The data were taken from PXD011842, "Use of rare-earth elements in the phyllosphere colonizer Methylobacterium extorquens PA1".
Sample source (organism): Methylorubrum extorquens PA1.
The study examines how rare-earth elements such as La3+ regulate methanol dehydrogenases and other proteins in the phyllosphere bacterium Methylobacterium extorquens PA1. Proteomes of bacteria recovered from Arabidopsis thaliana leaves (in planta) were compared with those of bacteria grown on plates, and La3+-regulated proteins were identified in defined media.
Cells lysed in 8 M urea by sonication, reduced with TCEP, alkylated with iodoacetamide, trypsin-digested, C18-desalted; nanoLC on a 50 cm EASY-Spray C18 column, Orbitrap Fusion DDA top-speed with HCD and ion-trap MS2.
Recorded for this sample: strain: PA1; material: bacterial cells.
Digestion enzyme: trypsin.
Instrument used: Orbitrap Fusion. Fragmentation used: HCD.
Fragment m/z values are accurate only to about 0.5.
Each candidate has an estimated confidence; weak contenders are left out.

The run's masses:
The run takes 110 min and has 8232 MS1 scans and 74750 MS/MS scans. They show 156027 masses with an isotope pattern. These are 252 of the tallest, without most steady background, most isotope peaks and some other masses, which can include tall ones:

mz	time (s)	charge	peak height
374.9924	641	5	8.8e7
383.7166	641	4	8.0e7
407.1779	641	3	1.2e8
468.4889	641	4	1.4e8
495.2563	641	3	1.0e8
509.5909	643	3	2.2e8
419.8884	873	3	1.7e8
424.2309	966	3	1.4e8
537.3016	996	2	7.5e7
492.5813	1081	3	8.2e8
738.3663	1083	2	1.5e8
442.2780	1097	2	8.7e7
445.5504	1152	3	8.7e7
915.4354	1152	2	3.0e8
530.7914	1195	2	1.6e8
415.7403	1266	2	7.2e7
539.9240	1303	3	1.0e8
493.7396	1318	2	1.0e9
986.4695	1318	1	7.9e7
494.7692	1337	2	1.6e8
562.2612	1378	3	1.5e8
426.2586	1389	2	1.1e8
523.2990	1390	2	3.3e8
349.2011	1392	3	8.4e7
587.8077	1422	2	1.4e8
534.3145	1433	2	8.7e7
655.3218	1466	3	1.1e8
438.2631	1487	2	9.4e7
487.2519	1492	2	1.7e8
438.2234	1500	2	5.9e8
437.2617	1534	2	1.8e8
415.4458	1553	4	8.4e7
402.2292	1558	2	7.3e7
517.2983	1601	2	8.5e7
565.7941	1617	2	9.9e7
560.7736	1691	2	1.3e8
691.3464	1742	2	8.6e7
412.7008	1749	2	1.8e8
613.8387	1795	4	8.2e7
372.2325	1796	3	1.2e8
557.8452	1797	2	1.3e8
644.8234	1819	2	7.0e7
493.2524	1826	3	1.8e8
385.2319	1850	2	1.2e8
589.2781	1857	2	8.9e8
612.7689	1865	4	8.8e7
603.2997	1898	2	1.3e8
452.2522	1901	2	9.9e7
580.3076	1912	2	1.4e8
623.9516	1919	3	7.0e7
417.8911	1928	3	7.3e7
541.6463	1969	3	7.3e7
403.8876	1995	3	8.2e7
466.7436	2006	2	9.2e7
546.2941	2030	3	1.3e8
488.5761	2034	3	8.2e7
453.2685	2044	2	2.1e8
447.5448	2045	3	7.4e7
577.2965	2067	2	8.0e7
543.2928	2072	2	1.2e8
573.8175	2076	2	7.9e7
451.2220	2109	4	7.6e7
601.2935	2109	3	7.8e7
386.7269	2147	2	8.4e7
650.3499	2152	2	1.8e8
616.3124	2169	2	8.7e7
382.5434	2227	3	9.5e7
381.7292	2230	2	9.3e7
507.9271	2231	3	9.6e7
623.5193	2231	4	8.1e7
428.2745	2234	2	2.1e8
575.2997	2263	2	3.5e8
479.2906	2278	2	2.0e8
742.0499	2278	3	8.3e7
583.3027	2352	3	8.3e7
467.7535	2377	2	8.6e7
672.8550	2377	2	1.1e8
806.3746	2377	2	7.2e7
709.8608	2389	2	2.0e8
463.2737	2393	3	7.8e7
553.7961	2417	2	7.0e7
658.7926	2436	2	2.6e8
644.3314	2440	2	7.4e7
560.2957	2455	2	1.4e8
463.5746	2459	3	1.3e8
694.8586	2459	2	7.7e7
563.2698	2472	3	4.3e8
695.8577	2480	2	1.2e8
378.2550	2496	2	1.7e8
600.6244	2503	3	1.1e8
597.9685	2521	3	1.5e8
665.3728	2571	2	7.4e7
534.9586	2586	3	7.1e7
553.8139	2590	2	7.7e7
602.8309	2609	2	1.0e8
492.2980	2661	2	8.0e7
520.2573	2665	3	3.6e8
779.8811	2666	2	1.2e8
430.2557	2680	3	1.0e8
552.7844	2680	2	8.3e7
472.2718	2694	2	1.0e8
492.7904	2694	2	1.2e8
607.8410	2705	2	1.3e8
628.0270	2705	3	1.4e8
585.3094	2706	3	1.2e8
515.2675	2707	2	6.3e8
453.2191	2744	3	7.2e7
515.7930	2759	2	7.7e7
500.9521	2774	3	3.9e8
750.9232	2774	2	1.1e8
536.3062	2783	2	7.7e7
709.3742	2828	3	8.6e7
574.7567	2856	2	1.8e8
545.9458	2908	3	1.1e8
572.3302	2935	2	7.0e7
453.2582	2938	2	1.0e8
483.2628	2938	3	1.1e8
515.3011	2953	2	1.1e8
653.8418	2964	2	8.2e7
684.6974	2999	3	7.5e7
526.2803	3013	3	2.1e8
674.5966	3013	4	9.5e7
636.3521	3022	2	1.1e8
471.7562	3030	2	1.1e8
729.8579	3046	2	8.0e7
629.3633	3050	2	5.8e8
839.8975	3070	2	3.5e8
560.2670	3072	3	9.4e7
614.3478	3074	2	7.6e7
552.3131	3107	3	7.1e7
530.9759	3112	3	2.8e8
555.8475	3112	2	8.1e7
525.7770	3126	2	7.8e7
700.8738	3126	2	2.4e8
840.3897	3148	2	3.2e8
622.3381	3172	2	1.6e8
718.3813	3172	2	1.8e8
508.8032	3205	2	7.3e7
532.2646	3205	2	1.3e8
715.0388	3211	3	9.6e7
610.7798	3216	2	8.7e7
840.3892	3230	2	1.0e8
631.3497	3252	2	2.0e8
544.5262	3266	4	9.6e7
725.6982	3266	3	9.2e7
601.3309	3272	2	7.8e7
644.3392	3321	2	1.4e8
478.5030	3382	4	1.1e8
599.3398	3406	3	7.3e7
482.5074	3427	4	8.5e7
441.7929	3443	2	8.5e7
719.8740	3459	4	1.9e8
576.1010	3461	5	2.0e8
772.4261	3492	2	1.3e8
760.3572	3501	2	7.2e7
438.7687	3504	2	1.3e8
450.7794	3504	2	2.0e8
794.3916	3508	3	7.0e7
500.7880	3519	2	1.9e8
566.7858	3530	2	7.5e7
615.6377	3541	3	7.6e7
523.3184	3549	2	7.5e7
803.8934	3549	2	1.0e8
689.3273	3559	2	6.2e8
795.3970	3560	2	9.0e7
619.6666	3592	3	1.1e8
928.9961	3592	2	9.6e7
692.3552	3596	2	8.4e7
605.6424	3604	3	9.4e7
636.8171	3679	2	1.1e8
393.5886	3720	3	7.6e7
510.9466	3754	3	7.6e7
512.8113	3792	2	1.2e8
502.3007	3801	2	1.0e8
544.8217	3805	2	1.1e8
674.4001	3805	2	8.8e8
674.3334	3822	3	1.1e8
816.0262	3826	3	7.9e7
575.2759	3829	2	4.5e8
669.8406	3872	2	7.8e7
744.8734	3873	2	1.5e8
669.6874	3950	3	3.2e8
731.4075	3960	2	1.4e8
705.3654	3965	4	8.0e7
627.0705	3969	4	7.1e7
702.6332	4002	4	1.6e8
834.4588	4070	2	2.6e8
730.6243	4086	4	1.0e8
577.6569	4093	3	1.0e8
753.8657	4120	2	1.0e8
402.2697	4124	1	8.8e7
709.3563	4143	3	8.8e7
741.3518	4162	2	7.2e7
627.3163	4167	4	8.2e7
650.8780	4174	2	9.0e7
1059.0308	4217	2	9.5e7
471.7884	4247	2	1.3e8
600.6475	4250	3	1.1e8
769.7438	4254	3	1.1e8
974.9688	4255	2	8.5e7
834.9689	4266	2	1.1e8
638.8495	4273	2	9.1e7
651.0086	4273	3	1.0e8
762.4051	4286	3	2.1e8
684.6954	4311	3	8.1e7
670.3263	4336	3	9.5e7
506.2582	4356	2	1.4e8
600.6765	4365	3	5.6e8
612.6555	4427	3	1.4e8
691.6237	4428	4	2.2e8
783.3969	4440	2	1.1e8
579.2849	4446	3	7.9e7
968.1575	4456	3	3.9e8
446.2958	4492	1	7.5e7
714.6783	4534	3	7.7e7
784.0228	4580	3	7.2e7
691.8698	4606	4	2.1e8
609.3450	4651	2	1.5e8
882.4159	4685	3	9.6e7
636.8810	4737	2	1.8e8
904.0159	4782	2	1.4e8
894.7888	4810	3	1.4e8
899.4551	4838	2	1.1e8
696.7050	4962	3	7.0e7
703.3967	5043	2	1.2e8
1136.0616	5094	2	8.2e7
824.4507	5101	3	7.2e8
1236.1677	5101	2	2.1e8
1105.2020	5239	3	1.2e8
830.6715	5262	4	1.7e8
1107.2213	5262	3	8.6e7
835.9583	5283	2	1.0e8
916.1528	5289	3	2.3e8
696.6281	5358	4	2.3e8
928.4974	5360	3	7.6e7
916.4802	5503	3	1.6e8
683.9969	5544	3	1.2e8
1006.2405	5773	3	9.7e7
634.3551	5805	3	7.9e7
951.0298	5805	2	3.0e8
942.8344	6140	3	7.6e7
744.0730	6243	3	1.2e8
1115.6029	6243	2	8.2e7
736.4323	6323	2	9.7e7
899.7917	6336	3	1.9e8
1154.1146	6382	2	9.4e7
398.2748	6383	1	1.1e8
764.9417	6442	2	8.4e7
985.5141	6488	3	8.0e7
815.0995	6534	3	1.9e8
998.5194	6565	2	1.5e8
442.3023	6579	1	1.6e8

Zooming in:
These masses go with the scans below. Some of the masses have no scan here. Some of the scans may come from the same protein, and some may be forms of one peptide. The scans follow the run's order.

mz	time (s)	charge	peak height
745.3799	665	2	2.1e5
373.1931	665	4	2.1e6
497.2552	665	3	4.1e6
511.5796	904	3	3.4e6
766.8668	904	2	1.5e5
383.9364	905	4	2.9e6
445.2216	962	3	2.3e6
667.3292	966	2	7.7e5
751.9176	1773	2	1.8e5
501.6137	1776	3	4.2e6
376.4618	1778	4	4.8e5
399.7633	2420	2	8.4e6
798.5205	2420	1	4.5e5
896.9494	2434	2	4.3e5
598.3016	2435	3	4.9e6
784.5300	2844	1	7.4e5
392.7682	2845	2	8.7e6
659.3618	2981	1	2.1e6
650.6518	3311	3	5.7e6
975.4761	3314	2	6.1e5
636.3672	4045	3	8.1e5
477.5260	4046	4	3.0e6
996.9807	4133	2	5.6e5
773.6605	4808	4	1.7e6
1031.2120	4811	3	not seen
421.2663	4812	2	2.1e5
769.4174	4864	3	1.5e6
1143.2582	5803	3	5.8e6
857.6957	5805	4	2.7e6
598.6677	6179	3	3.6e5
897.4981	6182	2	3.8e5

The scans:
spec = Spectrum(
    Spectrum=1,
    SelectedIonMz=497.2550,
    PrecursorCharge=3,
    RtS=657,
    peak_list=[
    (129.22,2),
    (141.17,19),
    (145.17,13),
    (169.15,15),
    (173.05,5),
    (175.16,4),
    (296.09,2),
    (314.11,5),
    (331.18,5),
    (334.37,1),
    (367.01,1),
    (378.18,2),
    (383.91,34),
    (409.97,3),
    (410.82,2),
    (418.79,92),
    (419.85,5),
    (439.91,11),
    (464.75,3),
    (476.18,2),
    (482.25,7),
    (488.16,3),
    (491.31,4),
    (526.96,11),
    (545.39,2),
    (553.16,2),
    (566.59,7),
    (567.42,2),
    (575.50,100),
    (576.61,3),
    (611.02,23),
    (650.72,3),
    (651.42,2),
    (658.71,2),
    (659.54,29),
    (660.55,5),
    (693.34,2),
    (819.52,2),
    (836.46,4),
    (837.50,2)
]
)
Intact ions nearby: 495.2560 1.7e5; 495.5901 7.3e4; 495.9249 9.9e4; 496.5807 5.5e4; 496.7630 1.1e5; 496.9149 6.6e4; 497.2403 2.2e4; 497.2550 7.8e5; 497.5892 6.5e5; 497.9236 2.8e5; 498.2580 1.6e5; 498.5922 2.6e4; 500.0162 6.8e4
Peaks accounted for:
a2: 145.17
b2: 173.05
y1: 175.16
y2-NH3: 314.11
y2: 331.18
y10^3: 383.91
y7^2: 418.79
y12^3: 439.91
y8^2: 476.18
p-H2O^3: 491.31
y9^2: 526.96
y10^2: 575.50
y11^2: 611.02
y12^2: 659.54
y7: 836.46
y7+i: 837.50
Peptide: TAPAPTDPAHAERR (secure)

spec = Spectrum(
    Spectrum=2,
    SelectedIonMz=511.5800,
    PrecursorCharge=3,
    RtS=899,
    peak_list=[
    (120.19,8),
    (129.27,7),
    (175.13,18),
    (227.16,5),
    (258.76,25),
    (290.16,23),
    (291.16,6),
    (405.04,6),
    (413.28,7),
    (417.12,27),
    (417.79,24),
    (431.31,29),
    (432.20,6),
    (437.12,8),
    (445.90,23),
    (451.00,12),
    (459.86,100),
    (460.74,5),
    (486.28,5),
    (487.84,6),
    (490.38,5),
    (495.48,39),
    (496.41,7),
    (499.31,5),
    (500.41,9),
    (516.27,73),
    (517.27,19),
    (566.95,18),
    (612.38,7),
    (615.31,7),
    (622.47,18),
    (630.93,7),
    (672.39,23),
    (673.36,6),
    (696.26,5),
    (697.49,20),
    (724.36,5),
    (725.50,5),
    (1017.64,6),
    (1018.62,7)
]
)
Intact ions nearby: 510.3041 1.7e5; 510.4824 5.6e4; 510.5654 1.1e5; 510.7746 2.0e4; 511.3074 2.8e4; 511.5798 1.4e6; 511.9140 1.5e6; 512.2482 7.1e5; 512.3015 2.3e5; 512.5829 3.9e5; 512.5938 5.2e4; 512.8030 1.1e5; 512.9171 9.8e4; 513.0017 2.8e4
Peaks accounted for:
y1: 175.13
y4^2: 258.76
y2: 290.16
b6^2: 431.31
b7-H2O^2: 451.00
b7^2: 459.86
y4-NH3: 499.31
b8-H2O^2: 500.41
y4: 516.27
y4+i: 517.27
y5: 615.31
b10^2: 622.47
y6: 672.39
y6+i: 673.36
b5: 724.36
b8: 1017.64
Peptide: FYRQEHGVPEDR (secure)

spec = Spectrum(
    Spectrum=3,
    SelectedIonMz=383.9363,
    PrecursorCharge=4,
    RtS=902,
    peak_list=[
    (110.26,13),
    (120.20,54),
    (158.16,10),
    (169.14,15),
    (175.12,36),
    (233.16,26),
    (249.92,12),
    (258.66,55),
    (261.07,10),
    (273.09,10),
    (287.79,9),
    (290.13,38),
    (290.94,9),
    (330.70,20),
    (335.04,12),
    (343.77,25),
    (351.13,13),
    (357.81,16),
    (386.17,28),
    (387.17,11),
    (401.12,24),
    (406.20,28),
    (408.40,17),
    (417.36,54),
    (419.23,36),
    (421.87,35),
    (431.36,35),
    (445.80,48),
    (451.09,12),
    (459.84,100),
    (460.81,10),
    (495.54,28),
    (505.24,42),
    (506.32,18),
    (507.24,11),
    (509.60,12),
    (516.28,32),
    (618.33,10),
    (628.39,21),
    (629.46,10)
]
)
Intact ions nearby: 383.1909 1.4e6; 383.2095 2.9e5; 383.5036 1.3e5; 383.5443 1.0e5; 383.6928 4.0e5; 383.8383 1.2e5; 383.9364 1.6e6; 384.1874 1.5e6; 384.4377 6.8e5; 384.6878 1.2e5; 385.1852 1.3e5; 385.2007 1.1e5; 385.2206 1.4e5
The same neutral mass as scan 2, in a different charge state and at about the same time. Shared peaks include scan 2's b6^2, b7^2, y1, y2, y4 and y4^2.
Peaks accounted for:
H immonium: 110.26
F immonium: 120.20
y1-NH3: 158.16
y1: 175.12
y4^2: 258.66
y2-NH3: 273.09
y2: 290.13
y3-H2O: 401.12
y10^3: 408.40
y3: 419.23
b6^2: 431.36
b7^2: 459.84
b8^2: 509.60
y4: 516.28
Peptide: FYRQEHGVPEDR (secure)

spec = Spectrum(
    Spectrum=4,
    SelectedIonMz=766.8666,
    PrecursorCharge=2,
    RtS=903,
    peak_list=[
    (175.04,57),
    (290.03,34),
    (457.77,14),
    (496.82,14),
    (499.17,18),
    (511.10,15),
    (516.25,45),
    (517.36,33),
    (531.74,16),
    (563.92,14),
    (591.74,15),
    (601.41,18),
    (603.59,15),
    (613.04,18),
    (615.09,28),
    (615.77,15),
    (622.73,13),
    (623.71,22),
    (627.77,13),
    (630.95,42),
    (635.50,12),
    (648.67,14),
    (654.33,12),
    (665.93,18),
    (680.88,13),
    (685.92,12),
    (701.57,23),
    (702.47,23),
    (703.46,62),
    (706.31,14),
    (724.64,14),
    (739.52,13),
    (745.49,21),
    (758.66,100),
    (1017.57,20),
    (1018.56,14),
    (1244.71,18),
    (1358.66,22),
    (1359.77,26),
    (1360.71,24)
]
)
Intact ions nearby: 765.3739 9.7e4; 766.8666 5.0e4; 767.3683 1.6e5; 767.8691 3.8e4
The same neutral mass as scan 2, at another charge and at about the same time. Recurring here: that scan's b8, y1, y2, y4 and y5.
Peaks accounted for:
y1: 175.04
y2: 290.03
y4-NH3: 499.17
y4: 516.25
y5: 615.09
y6-H2O: 654.33
b5-H2O: 706.31
b8: 1017.57
b8+i: 1018.56
b11: 1358.66
Peptide: FYRQEHGVPEDR (probable)

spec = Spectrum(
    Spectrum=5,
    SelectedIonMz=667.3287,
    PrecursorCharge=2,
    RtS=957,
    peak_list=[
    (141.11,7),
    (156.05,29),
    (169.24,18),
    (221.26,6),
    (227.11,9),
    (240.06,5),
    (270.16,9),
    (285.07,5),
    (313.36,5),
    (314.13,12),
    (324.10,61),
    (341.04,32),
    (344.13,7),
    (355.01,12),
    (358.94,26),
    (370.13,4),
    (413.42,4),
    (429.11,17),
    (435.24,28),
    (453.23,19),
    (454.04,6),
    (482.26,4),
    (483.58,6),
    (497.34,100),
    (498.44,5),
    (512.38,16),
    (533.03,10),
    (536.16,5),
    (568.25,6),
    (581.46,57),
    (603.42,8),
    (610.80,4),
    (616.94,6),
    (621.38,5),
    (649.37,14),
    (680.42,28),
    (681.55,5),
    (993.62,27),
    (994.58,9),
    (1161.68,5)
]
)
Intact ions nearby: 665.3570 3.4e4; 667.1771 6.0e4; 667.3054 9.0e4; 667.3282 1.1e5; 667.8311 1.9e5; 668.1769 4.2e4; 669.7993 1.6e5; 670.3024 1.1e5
Against scan 1, this peptide measures about 156.10 Da lighter. Shifted by that mass, divided by the ion's charge: scan 1's y7 to 680.42 (y6 here), y10^2 to 497.34 (y9^2 here), y11^2 to 533.03 (y10^2 here), y12^2 to 581.46 (y11^2 here).
Peaks accounted for:
b3: 270.16
a4: 313.36
y6^2 or b4: 341.04
y9^2: 497.34
y4: 512.38
y10^2: 533.03
y11^2: 581.46
y12^2: 616.94
y6: 680.42
y6+i: 681.55
y9: 993.62
y9+i: 994.58
y11: 1161.68
Peptide: TAPAPTDPAHAER (secure)

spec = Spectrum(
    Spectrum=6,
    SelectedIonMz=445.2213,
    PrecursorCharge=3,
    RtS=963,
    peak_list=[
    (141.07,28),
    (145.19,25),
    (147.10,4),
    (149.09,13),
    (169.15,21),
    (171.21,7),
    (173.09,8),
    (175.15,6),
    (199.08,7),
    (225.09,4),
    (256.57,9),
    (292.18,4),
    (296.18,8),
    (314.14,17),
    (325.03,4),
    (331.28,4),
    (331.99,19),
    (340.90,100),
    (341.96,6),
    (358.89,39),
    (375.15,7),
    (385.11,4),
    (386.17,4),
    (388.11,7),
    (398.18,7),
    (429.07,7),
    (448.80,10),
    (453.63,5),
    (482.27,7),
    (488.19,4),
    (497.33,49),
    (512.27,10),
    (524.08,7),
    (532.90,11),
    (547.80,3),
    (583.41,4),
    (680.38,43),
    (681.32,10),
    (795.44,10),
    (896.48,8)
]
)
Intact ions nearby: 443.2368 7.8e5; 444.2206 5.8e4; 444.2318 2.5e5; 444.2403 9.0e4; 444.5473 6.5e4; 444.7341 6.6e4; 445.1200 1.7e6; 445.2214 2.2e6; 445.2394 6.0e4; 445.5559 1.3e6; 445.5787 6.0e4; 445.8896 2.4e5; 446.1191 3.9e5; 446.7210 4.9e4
Same neutral mass as scan 5, in a different charge state and at about the same time. Recurring here: that scan's y4, y6, y9^2 and y10^2.
Peaks accounted for:
a2: 145.19
b2: 173.09
y1: 175.15
y4^2: 256.57
y5^2: 292.18
y9^3 or y6-H2O^2: 331.99
y6^2: 340.90
y3: 375.15
y11^3: 388.11
y7^2: 398.18
y8^2: 448.80
y9^2: 497.33
y4: 512.27
y10^2: 532.90
y5: 583.41
y6: 680.38
y6+i: 681.32
y7: 795.44
y8: 896.48
Peptide: TAPAPTDPAHAER (secure)

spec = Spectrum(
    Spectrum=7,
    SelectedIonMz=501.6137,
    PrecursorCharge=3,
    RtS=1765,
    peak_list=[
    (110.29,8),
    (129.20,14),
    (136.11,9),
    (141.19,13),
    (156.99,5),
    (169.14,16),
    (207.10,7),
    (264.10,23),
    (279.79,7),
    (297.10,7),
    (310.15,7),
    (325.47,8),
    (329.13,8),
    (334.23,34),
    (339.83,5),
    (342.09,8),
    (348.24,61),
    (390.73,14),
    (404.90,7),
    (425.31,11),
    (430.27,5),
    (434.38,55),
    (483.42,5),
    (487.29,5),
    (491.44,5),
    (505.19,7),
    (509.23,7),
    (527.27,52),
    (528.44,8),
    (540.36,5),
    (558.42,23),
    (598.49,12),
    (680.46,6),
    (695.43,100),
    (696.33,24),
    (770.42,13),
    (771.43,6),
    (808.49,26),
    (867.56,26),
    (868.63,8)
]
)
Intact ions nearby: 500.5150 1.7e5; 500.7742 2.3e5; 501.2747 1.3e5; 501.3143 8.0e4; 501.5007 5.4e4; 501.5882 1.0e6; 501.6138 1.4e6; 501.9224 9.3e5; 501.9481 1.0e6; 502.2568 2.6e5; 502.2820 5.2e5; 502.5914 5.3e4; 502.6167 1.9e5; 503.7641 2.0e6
Peaks accounted for:
H immonium: 110.29
b2-H2O^2: 136.11
b5^2: 279.79
y3: 329.13
y7^2 or b6^2: 348.24
y4: 430.27
y5-H2O: 509.23
y5: 527.27
y5+i: 528.44
b5-H2O: 540.36
b5: 558.42
y6: 598.49
y7 or b6: 695.43
y8 or b7: 808.49
Peptide: KC(cam)LVGHLPAPTPGR (secure)

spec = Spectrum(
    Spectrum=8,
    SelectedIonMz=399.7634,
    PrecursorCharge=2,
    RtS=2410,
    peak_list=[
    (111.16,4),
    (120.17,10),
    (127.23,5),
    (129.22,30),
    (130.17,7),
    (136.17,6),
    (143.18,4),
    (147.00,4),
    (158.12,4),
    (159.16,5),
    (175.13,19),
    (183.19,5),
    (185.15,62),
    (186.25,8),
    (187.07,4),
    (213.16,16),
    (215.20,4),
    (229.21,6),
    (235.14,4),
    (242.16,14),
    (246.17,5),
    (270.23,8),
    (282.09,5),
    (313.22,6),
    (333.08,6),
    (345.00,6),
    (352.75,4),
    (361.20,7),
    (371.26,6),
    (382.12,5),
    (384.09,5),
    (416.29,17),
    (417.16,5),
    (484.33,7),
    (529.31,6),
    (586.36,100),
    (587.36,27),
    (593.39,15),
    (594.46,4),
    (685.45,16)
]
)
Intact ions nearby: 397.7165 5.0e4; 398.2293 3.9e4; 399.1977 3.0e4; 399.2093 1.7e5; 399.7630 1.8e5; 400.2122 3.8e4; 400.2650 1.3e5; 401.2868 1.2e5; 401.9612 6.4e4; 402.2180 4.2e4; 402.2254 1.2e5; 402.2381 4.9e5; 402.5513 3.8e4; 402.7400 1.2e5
Peaks accounted for:
y1-NH3: 158.12
y1: 175.13
a2: 185.15
b2: 213.16
y2-NH3: 229.21
a3: 242.16
y2: 246.17
b3: 270.23
y4: 416.29
y4+i: 417.16
y5: 529.31
y6: 586.36
y6+i: 587.36
y7: 685.45
Peptide: IVGLAVAR (secure)

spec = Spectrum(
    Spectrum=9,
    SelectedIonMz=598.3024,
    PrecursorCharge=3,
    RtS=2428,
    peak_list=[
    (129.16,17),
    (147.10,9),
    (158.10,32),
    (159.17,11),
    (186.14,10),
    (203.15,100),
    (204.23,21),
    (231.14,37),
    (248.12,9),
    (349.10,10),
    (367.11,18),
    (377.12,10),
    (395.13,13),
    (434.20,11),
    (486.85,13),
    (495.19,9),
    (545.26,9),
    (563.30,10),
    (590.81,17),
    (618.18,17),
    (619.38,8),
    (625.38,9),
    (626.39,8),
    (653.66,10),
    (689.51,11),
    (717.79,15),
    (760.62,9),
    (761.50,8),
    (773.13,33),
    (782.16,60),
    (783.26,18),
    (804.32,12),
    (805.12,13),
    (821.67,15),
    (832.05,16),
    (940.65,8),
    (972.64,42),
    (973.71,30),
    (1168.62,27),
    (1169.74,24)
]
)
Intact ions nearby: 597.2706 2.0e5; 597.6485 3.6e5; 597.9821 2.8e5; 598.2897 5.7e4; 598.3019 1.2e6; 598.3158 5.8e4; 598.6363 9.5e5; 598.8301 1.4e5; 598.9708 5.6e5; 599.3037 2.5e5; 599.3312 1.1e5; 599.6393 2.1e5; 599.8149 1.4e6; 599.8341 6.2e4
Peaks accounted for:
y1-H2O: 129.16
y1: 147.10
a2: 203.15
b2: 231.14
y2: 248.12
y10^2: 486.85
y6: 618.18
y6+i: 619.38
b6: 625.38
y13^2: 653.66
y7: 689.51
y15^2: 717.79
y8: 760.62
y16-H2O^2 or b16^2: 773.13
y16^2: 782.16
b8: 821.67
y10: 972.64
y10+i: 973.71
y12: 1168.62
y12+i: 1169.74
Peptide: MVEAGHPVPDAAGIEATK (secure)

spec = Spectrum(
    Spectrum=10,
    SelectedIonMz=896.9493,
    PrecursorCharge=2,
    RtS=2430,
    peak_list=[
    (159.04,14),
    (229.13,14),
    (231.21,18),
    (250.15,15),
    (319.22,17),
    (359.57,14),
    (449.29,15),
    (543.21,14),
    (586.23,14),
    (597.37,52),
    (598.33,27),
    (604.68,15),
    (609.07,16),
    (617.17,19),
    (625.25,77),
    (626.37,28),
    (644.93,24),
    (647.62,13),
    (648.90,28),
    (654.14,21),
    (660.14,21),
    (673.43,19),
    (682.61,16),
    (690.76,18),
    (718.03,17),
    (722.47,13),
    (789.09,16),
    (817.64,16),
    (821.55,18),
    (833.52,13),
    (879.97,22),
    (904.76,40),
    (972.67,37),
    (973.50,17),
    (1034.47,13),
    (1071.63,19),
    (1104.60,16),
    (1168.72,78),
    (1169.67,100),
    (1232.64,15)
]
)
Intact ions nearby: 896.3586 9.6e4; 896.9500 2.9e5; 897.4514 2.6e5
The same neutral mass as scan 9, in a different charge state and at about the same time. The peaks in common include scan 9's b2, b6, b8, y10 and y12.
Peaks accounted for:
b2: 231.21
y3: 319.22
a6: 597.37
b13^2: 617.17
b6: 625.25
b6+i: 626.37
b7: 722.47
b8: 821.55
y10: 972.67
y10+i: 973.50
y11: 1071.63
b11: 1104.60
y12: 1168.72
b13: 1232.64
Peptide: MVEAGHPVPDAAGIEATK (probable)

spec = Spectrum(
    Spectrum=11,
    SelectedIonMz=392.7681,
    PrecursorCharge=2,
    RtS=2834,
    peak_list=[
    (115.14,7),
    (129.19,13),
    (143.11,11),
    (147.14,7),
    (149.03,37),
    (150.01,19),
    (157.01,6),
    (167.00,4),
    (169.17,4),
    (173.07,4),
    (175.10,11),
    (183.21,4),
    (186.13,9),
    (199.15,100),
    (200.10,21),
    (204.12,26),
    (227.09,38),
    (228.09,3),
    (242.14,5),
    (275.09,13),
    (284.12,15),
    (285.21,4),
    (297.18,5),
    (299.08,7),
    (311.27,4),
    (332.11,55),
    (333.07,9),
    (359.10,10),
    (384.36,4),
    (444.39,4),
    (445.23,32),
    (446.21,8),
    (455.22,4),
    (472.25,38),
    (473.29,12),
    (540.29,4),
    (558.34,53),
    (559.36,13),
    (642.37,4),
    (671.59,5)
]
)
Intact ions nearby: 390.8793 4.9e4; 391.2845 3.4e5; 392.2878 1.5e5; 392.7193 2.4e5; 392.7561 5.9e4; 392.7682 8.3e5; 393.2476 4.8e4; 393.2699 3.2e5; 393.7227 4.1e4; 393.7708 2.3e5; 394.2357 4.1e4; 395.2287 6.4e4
Peaks accounted for:
y1: 147.14
y2-H2O: 186.13
a2: 199.15
y2: 204.12
b2: 227.09
y3: 275.09
y4: 332.11
y5: 445.23
y5+i: 446.21
y6-H2O: 540.29
y6: 558.34
y6+i: 559.36
Peptide: LIILGAGK (secure)

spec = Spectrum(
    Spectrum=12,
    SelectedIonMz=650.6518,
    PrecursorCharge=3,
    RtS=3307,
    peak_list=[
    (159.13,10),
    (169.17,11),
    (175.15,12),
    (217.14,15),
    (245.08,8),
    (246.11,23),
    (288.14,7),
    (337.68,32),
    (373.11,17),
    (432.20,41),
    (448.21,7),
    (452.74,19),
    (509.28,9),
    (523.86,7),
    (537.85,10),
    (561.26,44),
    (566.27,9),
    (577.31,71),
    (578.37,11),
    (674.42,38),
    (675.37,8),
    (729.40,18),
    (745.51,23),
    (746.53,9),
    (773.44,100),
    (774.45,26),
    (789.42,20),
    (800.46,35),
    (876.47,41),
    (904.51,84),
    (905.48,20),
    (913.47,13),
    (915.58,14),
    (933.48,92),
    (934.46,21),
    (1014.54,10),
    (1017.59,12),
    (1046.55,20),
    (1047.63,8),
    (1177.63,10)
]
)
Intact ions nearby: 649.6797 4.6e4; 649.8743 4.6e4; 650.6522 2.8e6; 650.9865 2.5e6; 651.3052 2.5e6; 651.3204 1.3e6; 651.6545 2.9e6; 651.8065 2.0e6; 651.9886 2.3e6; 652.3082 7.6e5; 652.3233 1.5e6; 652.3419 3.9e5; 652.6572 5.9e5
Peaks accounted for:
y1: 175.15
y2: 246.11
b6^2 or y6^2: 337.68
y4: 432.20
b4: 448.21
b8^2: 452.74
b9^2: 509.28
y10^2: 523.86
b10^2: 537.85
y5: 561.26
b5: 577.31
b5+i: 578.37
y6 or b6: 674.42
a7: 745.51
b7: 773.44
b7+i: 774.45
y7: 789.42
y8: 876.47
b8: 904.51
b8+i: 905.48
y9: 933.48
y9+i: 934.46
b9: 1017.59
y10: 1046.55
y10+i: 1047.63
y11: 1177.63
Peptide: RAGYEPVMLGSDLEGEAR (secure)

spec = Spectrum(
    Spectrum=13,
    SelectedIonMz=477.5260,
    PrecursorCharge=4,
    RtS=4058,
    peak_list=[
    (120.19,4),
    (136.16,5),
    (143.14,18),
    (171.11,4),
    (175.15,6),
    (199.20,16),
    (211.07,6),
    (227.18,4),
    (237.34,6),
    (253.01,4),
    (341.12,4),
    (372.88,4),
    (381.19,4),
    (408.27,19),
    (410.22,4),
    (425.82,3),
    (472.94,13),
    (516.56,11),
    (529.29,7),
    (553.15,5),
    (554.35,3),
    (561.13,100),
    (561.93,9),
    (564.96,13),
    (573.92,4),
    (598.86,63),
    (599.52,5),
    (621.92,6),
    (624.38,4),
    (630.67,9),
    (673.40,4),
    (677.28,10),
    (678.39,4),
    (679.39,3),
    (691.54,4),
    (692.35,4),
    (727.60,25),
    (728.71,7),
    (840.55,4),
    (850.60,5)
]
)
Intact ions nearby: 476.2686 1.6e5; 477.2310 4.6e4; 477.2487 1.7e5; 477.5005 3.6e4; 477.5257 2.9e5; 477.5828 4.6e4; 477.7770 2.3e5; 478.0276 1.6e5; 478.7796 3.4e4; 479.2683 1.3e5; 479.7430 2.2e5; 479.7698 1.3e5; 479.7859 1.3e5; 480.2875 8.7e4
Peaks accounted for:
y1: 175.15
a2: 199.20
b2: 227.18
y4^2: 237.34
y7^2: 372.88
y8^2: 408.27
b8^2: 425.82
y9^2: 472.94
y10^2: 529.29
y16^3: 561.13
y11^2: 564.96
y17^3: 598.86
y6: 673.40
y14^2: 727.60
b8: 850.60
Peptide: IIARPIDALEAAAEAARR (secure)

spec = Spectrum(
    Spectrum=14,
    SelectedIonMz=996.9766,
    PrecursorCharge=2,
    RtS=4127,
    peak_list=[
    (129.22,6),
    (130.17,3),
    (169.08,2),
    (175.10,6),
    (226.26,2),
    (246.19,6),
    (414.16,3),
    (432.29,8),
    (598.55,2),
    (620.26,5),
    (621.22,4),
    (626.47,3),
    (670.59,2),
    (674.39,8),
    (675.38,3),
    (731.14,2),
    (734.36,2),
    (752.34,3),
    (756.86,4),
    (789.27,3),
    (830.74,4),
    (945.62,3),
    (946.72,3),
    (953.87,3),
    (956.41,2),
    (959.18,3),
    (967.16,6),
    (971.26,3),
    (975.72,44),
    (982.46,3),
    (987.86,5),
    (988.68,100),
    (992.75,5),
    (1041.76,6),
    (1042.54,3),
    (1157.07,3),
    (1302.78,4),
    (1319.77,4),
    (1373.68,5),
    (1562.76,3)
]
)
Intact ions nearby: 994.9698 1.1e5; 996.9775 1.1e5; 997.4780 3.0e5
Peaks accounted for:
y1: 175.10
y2: 246.19
y4-H2O: 414.16
y4: 432.29
b5: 620.26
y6: 674.39
y6+i: 675.38
y7: 789.27
b12: 1319.77
y13: 1373.68
Peptide: (carb)-RAGYEPVMLGSDLEGEAR (outside chance)

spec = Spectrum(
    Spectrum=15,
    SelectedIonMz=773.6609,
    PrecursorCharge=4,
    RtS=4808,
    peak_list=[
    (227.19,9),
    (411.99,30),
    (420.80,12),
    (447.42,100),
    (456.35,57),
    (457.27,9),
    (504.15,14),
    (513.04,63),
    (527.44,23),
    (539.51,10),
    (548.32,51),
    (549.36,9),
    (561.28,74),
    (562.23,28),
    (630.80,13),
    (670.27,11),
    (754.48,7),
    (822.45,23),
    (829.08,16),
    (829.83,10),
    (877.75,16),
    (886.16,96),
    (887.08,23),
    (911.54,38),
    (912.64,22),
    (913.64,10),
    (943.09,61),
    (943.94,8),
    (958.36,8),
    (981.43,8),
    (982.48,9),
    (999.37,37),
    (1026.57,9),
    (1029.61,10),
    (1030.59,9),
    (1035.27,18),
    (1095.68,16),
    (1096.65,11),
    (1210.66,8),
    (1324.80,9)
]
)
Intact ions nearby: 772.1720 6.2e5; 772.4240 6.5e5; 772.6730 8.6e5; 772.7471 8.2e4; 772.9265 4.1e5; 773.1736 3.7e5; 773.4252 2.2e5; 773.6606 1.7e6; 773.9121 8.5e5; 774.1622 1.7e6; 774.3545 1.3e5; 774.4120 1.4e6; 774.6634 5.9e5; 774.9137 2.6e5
Peaks accounted for:
b8^2: 420.80
b9^2: 456.35
b10^2: 513.04
b5: 527.44
b11^2: 548.32
y5: 561.28
y5+i: 562.23
b8-H2O: 822.45
y16^2: 829.08
y17^2: 886.16
b9: 911.54
b9+i: 912.64
b19^2: 981.43
y19^2: 999.37
y10: 1029.61
b11: 1095.68
b11+i: 1096.65
Peptide: RGISLPESALALLNDPANETPKAGDPAFAR (probable)

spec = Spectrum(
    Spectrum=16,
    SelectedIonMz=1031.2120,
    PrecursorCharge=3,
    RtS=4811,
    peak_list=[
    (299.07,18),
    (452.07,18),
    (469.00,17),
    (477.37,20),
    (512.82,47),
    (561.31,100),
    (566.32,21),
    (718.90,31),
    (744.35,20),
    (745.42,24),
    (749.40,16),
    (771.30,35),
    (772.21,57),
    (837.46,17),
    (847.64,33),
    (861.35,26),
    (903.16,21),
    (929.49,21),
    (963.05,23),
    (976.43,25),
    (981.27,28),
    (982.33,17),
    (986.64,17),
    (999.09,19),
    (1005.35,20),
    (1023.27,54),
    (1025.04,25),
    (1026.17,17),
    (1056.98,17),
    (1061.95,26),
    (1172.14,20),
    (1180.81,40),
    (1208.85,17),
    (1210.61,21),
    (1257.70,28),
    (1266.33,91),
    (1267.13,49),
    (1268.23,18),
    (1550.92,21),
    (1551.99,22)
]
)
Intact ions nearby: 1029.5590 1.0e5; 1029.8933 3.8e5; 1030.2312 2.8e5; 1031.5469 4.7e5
Same neutral mass as scan 15, at another charge and at about the same time. Recurring here: that scan's b10^2, y5 and y19^2.
Peaks accounted for:
b10^2: 512.82
y5: 561.31
b14^2: 718.90
y15^2: 771.30
y19^2: 999.09
b20-H2O^2: 1023.27
b12 or b24^2: 1208.85
b25^2: 1266.33
b15: 1550.92
b15+i: 1551.99
Peptide: RGISLPESALALLNDPANETPKAGDPAFAR (uncertain)

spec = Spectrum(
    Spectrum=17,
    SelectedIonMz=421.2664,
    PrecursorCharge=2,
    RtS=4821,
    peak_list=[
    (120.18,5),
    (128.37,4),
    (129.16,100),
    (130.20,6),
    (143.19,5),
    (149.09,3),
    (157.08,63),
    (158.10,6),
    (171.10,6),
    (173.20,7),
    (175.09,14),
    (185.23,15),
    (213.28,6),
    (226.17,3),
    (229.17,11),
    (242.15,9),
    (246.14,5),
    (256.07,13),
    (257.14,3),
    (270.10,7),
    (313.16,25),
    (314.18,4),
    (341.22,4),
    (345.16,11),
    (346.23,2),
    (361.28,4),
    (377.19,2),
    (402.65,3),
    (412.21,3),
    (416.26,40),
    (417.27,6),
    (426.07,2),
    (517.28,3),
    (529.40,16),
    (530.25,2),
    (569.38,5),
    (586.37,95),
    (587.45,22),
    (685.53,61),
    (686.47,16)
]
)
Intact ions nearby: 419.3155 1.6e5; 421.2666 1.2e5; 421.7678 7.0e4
Against scan 8, the neutral mass is about 43.01 Da heavier. The peaks in common include that scan's y1, y2, y4, y5, y6 and y7. Moved by the same mass: scan 8's b2 to 256.07, b3 to 313.16.
Peaks accounted for:
a1: 129.16
b1: 157.08
y1: 175.09
y2-NH3: 229.17
y2: 246.14
b2: 256.07
b3: 313.16
y3: 345.16
p-H2O^2: 412.21
y4: 416.26
y4+i: 417.27
y5: 529.40
y5+i: 530.25
y6-NH3: 569.38
y6: 586.37
y6+i: 587.45
y7: 685.53
y7+i: 686.47
Peptide: (carb)-IVGLAVAR (probable)

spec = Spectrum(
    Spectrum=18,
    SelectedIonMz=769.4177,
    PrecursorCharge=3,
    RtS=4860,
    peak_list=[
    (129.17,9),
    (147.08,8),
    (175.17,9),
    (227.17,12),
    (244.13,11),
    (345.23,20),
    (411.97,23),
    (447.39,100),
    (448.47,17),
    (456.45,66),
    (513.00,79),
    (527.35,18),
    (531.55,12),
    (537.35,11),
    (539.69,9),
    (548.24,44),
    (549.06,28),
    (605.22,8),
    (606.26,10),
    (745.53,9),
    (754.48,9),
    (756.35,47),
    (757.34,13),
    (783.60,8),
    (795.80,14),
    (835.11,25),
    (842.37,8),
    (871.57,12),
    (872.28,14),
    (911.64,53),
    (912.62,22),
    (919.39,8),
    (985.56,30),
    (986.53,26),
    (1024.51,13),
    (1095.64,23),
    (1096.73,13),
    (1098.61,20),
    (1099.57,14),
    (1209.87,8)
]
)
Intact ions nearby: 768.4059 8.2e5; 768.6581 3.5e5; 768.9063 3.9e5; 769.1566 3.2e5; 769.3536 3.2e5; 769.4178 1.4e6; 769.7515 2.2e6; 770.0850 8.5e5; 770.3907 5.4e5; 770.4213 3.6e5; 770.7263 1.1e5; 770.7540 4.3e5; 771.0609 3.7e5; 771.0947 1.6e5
Compared with scan 15, this peptide measures about 785.38 Da lighter. Recurring here: that scan's b5, b9, b9^2, b10^2, b11 and b11^2. Shifted by that mass: that scan's y10 to 244.13 (y2 here).
Peaks accounted for:
a1 or y1-H2O: 129.17
y1: 147.08
y2-NH3: 227.17
y2: 244.13
y3: 345.23
b9^2: 456.45
b10^2: 513.00
b5: 527.35
b11^2: 548.24
b12^2: 605.22
y11^2 or b6-H2O: 606.26
y7: 756.35
y7+i: 757.34
y16^2: 842.37
y8: 871.57
b9: 911.64
b9+i: 912.62
y9: 985.56
b10: 1024.51
b11: 1095.64
b11+i: 1096.73
y10: 1098.61
y10+i: 1099.57
Peptide: RGISLPESALALLNDPANETPK (secure)

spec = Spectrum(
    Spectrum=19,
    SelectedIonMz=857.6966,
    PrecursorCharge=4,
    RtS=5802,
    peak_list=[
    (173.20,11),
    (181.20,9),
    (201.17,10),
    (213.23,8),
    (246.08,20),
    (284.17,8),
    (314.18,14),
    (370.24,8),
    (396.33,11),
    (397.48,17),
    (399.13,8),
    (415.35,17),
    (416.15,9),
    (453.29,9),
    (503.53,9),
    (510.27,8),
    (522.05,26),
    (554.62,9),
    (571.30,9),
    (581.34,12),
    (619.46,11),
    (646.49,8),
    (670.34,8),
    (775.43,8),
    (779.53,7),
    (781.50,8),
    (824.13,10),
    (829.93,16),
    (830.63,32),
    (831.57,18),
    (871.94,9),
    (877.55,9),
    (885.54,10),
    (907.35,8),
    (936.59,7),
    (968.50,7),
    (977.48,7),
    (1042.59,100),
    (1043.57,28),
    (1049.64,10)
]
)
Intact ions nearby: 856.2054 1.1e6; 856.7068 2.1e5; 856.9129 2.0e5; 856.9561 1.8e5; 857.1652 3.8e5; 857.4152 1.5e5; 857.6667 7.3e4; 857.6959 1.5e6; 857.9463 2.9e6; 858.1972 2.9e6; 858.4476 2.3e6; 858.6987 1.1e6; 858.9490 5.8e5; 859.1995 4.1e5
Peaks accounted for:
a2: 173.20
y3^2: 181.20
b2: 201.17
y2: 246.08
b3: 314.18
b4: 415.35
b5-H2O: 510.27
y10^2: 522.05
y11^2 or a6: 571.30
b6-H2O: 581.34
y6: 646.49
y13^2: 670.34
b8-H2O: 781.50
y8: 830.63
y10: 1042.59
y10+i: 1043.57
Peptide: SILTLAISDVPHDDPSVIASGPTVPDPSTLADAR (probable)

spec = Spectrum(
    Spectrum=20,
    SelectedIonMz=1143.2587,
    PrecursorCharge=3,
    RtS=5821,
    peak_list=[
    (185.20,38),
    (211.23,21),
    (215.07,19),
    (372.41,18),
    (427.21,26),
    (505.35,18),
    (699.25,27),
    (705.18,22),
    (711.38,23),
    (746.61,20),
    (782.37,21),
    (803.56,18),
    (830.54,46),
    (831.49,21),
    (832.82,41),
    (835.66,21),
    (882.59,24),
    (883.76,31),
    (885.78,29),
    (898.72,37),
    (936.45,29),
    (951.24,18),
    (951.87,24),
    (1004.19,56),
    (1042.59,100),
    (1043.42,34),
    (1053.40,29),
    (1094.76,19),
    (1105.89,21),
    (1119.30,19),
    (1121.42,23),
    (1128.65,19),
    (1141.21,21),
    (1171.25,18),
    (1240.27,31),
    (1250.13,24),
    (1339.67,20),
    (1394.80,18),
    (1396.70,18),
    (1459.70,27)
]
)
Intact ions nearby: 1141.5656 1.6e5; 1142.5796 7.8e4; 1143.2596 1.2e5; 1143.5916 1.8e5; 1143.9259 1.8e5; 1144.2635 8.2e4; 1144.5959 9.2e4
Peaks accounted for:
y14^2: 699.25
y8: 830.54
y18^2: 883.76
y10: 1042.59
y10+i: 1043.42
y13: 1339.67
y14: 1396.70
b14-H2O: 1459.70
Peptide: SILTLAISDVPHDDPSVIASGPTVPDPSTLADAR (uncertain)

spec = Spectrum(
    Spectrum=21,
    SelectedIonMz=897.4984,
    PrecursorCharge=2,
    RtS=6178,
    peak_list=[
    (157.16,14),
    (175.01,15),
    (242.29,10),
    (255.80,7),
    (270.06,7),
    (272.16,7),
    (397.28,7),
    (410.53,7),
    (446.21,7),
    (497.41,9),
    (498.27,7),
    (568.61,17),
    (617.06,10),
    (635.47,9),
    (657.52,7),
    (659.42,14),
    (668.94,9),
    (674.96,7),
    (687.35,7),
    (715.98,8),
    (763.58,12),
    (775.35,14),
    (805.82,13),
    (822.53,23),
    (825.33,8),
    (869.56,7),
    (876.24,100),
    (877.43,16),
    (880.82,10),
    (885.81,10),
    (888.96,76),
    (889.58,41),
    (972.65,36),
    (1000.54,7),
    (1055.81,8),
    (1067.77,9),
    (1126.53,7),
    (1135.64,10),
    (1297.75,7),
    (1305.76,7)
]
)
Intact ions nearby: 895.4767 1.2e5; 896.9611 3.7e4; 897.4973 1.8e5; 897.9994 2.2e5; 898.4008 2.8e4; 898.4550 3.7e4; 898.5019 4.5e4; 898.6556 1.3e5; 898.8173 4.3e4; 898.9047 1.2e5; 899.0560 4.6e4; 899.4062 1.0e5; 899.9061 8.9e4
Peaks accounted for:
b1: 157.16
y1: 175.01
a2: 242.29
y4: 446.21
b4: 497.41
b10^2: 568.61
y7: 659.42
b13^2: 674.96
b7: 822.53
p-H2O^2: 888.96
y10: 972.65
b10: 1135.64
y13: 1297.75
Peptide: (carb)-IIARPIDALEAAAEAAR (probable)

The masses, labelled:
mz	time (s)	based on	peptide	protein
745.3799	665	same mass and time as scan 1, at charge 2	TAPAPTDPAHAERR	Glycerate kinase (A0AAX3WA75)
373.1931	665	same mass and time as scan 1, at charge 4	TAPAPTDPAHAERR	Glycerate kinase (A0AAX3WA75)
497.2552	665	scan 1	TAPAPTDPAHAERR	Glycerate kinase (A0AAX3WA75)
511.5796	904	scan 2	FYRQEHGVPEDR	Glycerate kinase (A0AAX3WA75)
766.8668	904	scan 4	FYRQEHGVPEDR	Glycerate kinase (A0AAX3WA75)
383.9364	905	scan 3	FYRQEHGVPEDR	Glycerate kinase (A0AAX3WA75)
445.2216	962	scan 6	TAPAPTDPAHAER	Glycerate kinase (A0AAX3WA75)
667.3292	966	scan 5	TAPAPTDPAHAER	Glycerate kinase (A0AAX3WA75)
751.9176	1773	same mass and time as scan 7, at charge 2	KC(cam)LVGHLPAPTPGR	Glycerate kinase (A0AAX3WA75)
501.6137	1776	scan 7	KC(cam)LVGHLPAPTPGR	Glycerate kinase (A0AAX3WA75)
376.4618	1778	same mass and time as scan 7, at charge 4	KC(cam)LVGHLPAPTPGR	Glycerate kinase (A0AAX3WA75)
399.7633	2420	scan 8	IVGLAVAR	Glycerate kinase (A0AAX3WA75)
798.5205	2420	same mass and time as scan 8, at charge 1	IVGLAVAR	Glycerate kinase (A0AAX3WA75)
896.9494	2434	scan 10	MVEAGHPVPDAAGIEATK	Glycerate kinase (A0AAX3WA75)
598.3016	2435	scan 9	MVEAGHPVPDAAGIEATK	Glycerate kinase (A0AAX3WA75)
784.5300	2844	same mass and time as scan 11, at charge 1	LIILGAGK	Glycerate kinase (A0AAX3WA75)
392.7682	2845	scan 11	LIILGAGK	Glycerate kinase (A0AAX3WA75)
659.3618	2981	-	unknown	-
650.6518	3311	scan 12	RAGYEPVMLGSDLEGEAR	Glycerate kinase (A0AAX3WA75)
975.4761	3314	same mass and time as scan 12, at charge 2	RAGYEPVMLGSDLEGEAR	Glycerate kinase (A0AAX3WA75)
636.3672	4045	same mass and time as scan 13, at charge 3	IIARPIDALEAAAEAARR	Glycerate kinase (A0AAX3WA75)
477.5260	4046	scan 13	IIARPIDALEAAAEAARR	Glycerate kinase (A0AAX3WA75)
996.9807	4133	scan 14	(carb)-RAGYEPVMLGSDLEGEAR (only a guess)	Glycerate kinase (A0AAX3WA75), if the peptide is right
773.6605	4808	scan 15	RGISLPESALALLNDPANETPKAGDPAFAR	Glycerate kinase (A0AAX3WA75)
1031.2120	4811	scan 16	RGISLPESALALLNDPANETPKAGDPAFAR (uncertain)	Glycerate kinase (A0AAX3WA75), if the peptide is right
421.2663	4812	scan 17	(carb)-IVGLAVAR	Glycerate kinase (A0AAX3WA75)
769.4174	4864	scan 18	RGISLPESALALLNDPANETPK	Glycerate kinase (A0AAX3WA75)
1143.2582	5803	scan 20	SILTLAISDVPHDDPSVIASGPTVPDPSTLADAR (uncertain)	a variant or close relative of Glycerate kinase (A0AAX3WA75), if the peptide is right
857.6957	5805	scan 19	SILTLAISDVPHDDPSVIASGPTVPDPSTLADAR	a variant or close relative of Glycerate kinase (A0AAX3WA75)
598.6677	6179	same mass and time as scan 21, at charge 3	(carb)-IIARPIDALEAAAEAAR	Glycerate kinase (A0AAX3WA75)
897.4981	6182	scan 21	(carb)-IIARPIDALEAAAEAAR	Glycerate kinase (A0AAX3WA75)

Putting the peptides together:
- Scans 1, 2, 3, 4, 5, 6, 7, 8, 9, 10, 11, 12, 13, 15, 17, 18, 19 and 21: 13 peptides of Glycerate kinase (KEC54_15440, A0AAX3WA75, Methylorubrum extorquens) or of its close relatives. Scans 14, 16 and 20 may belong here too.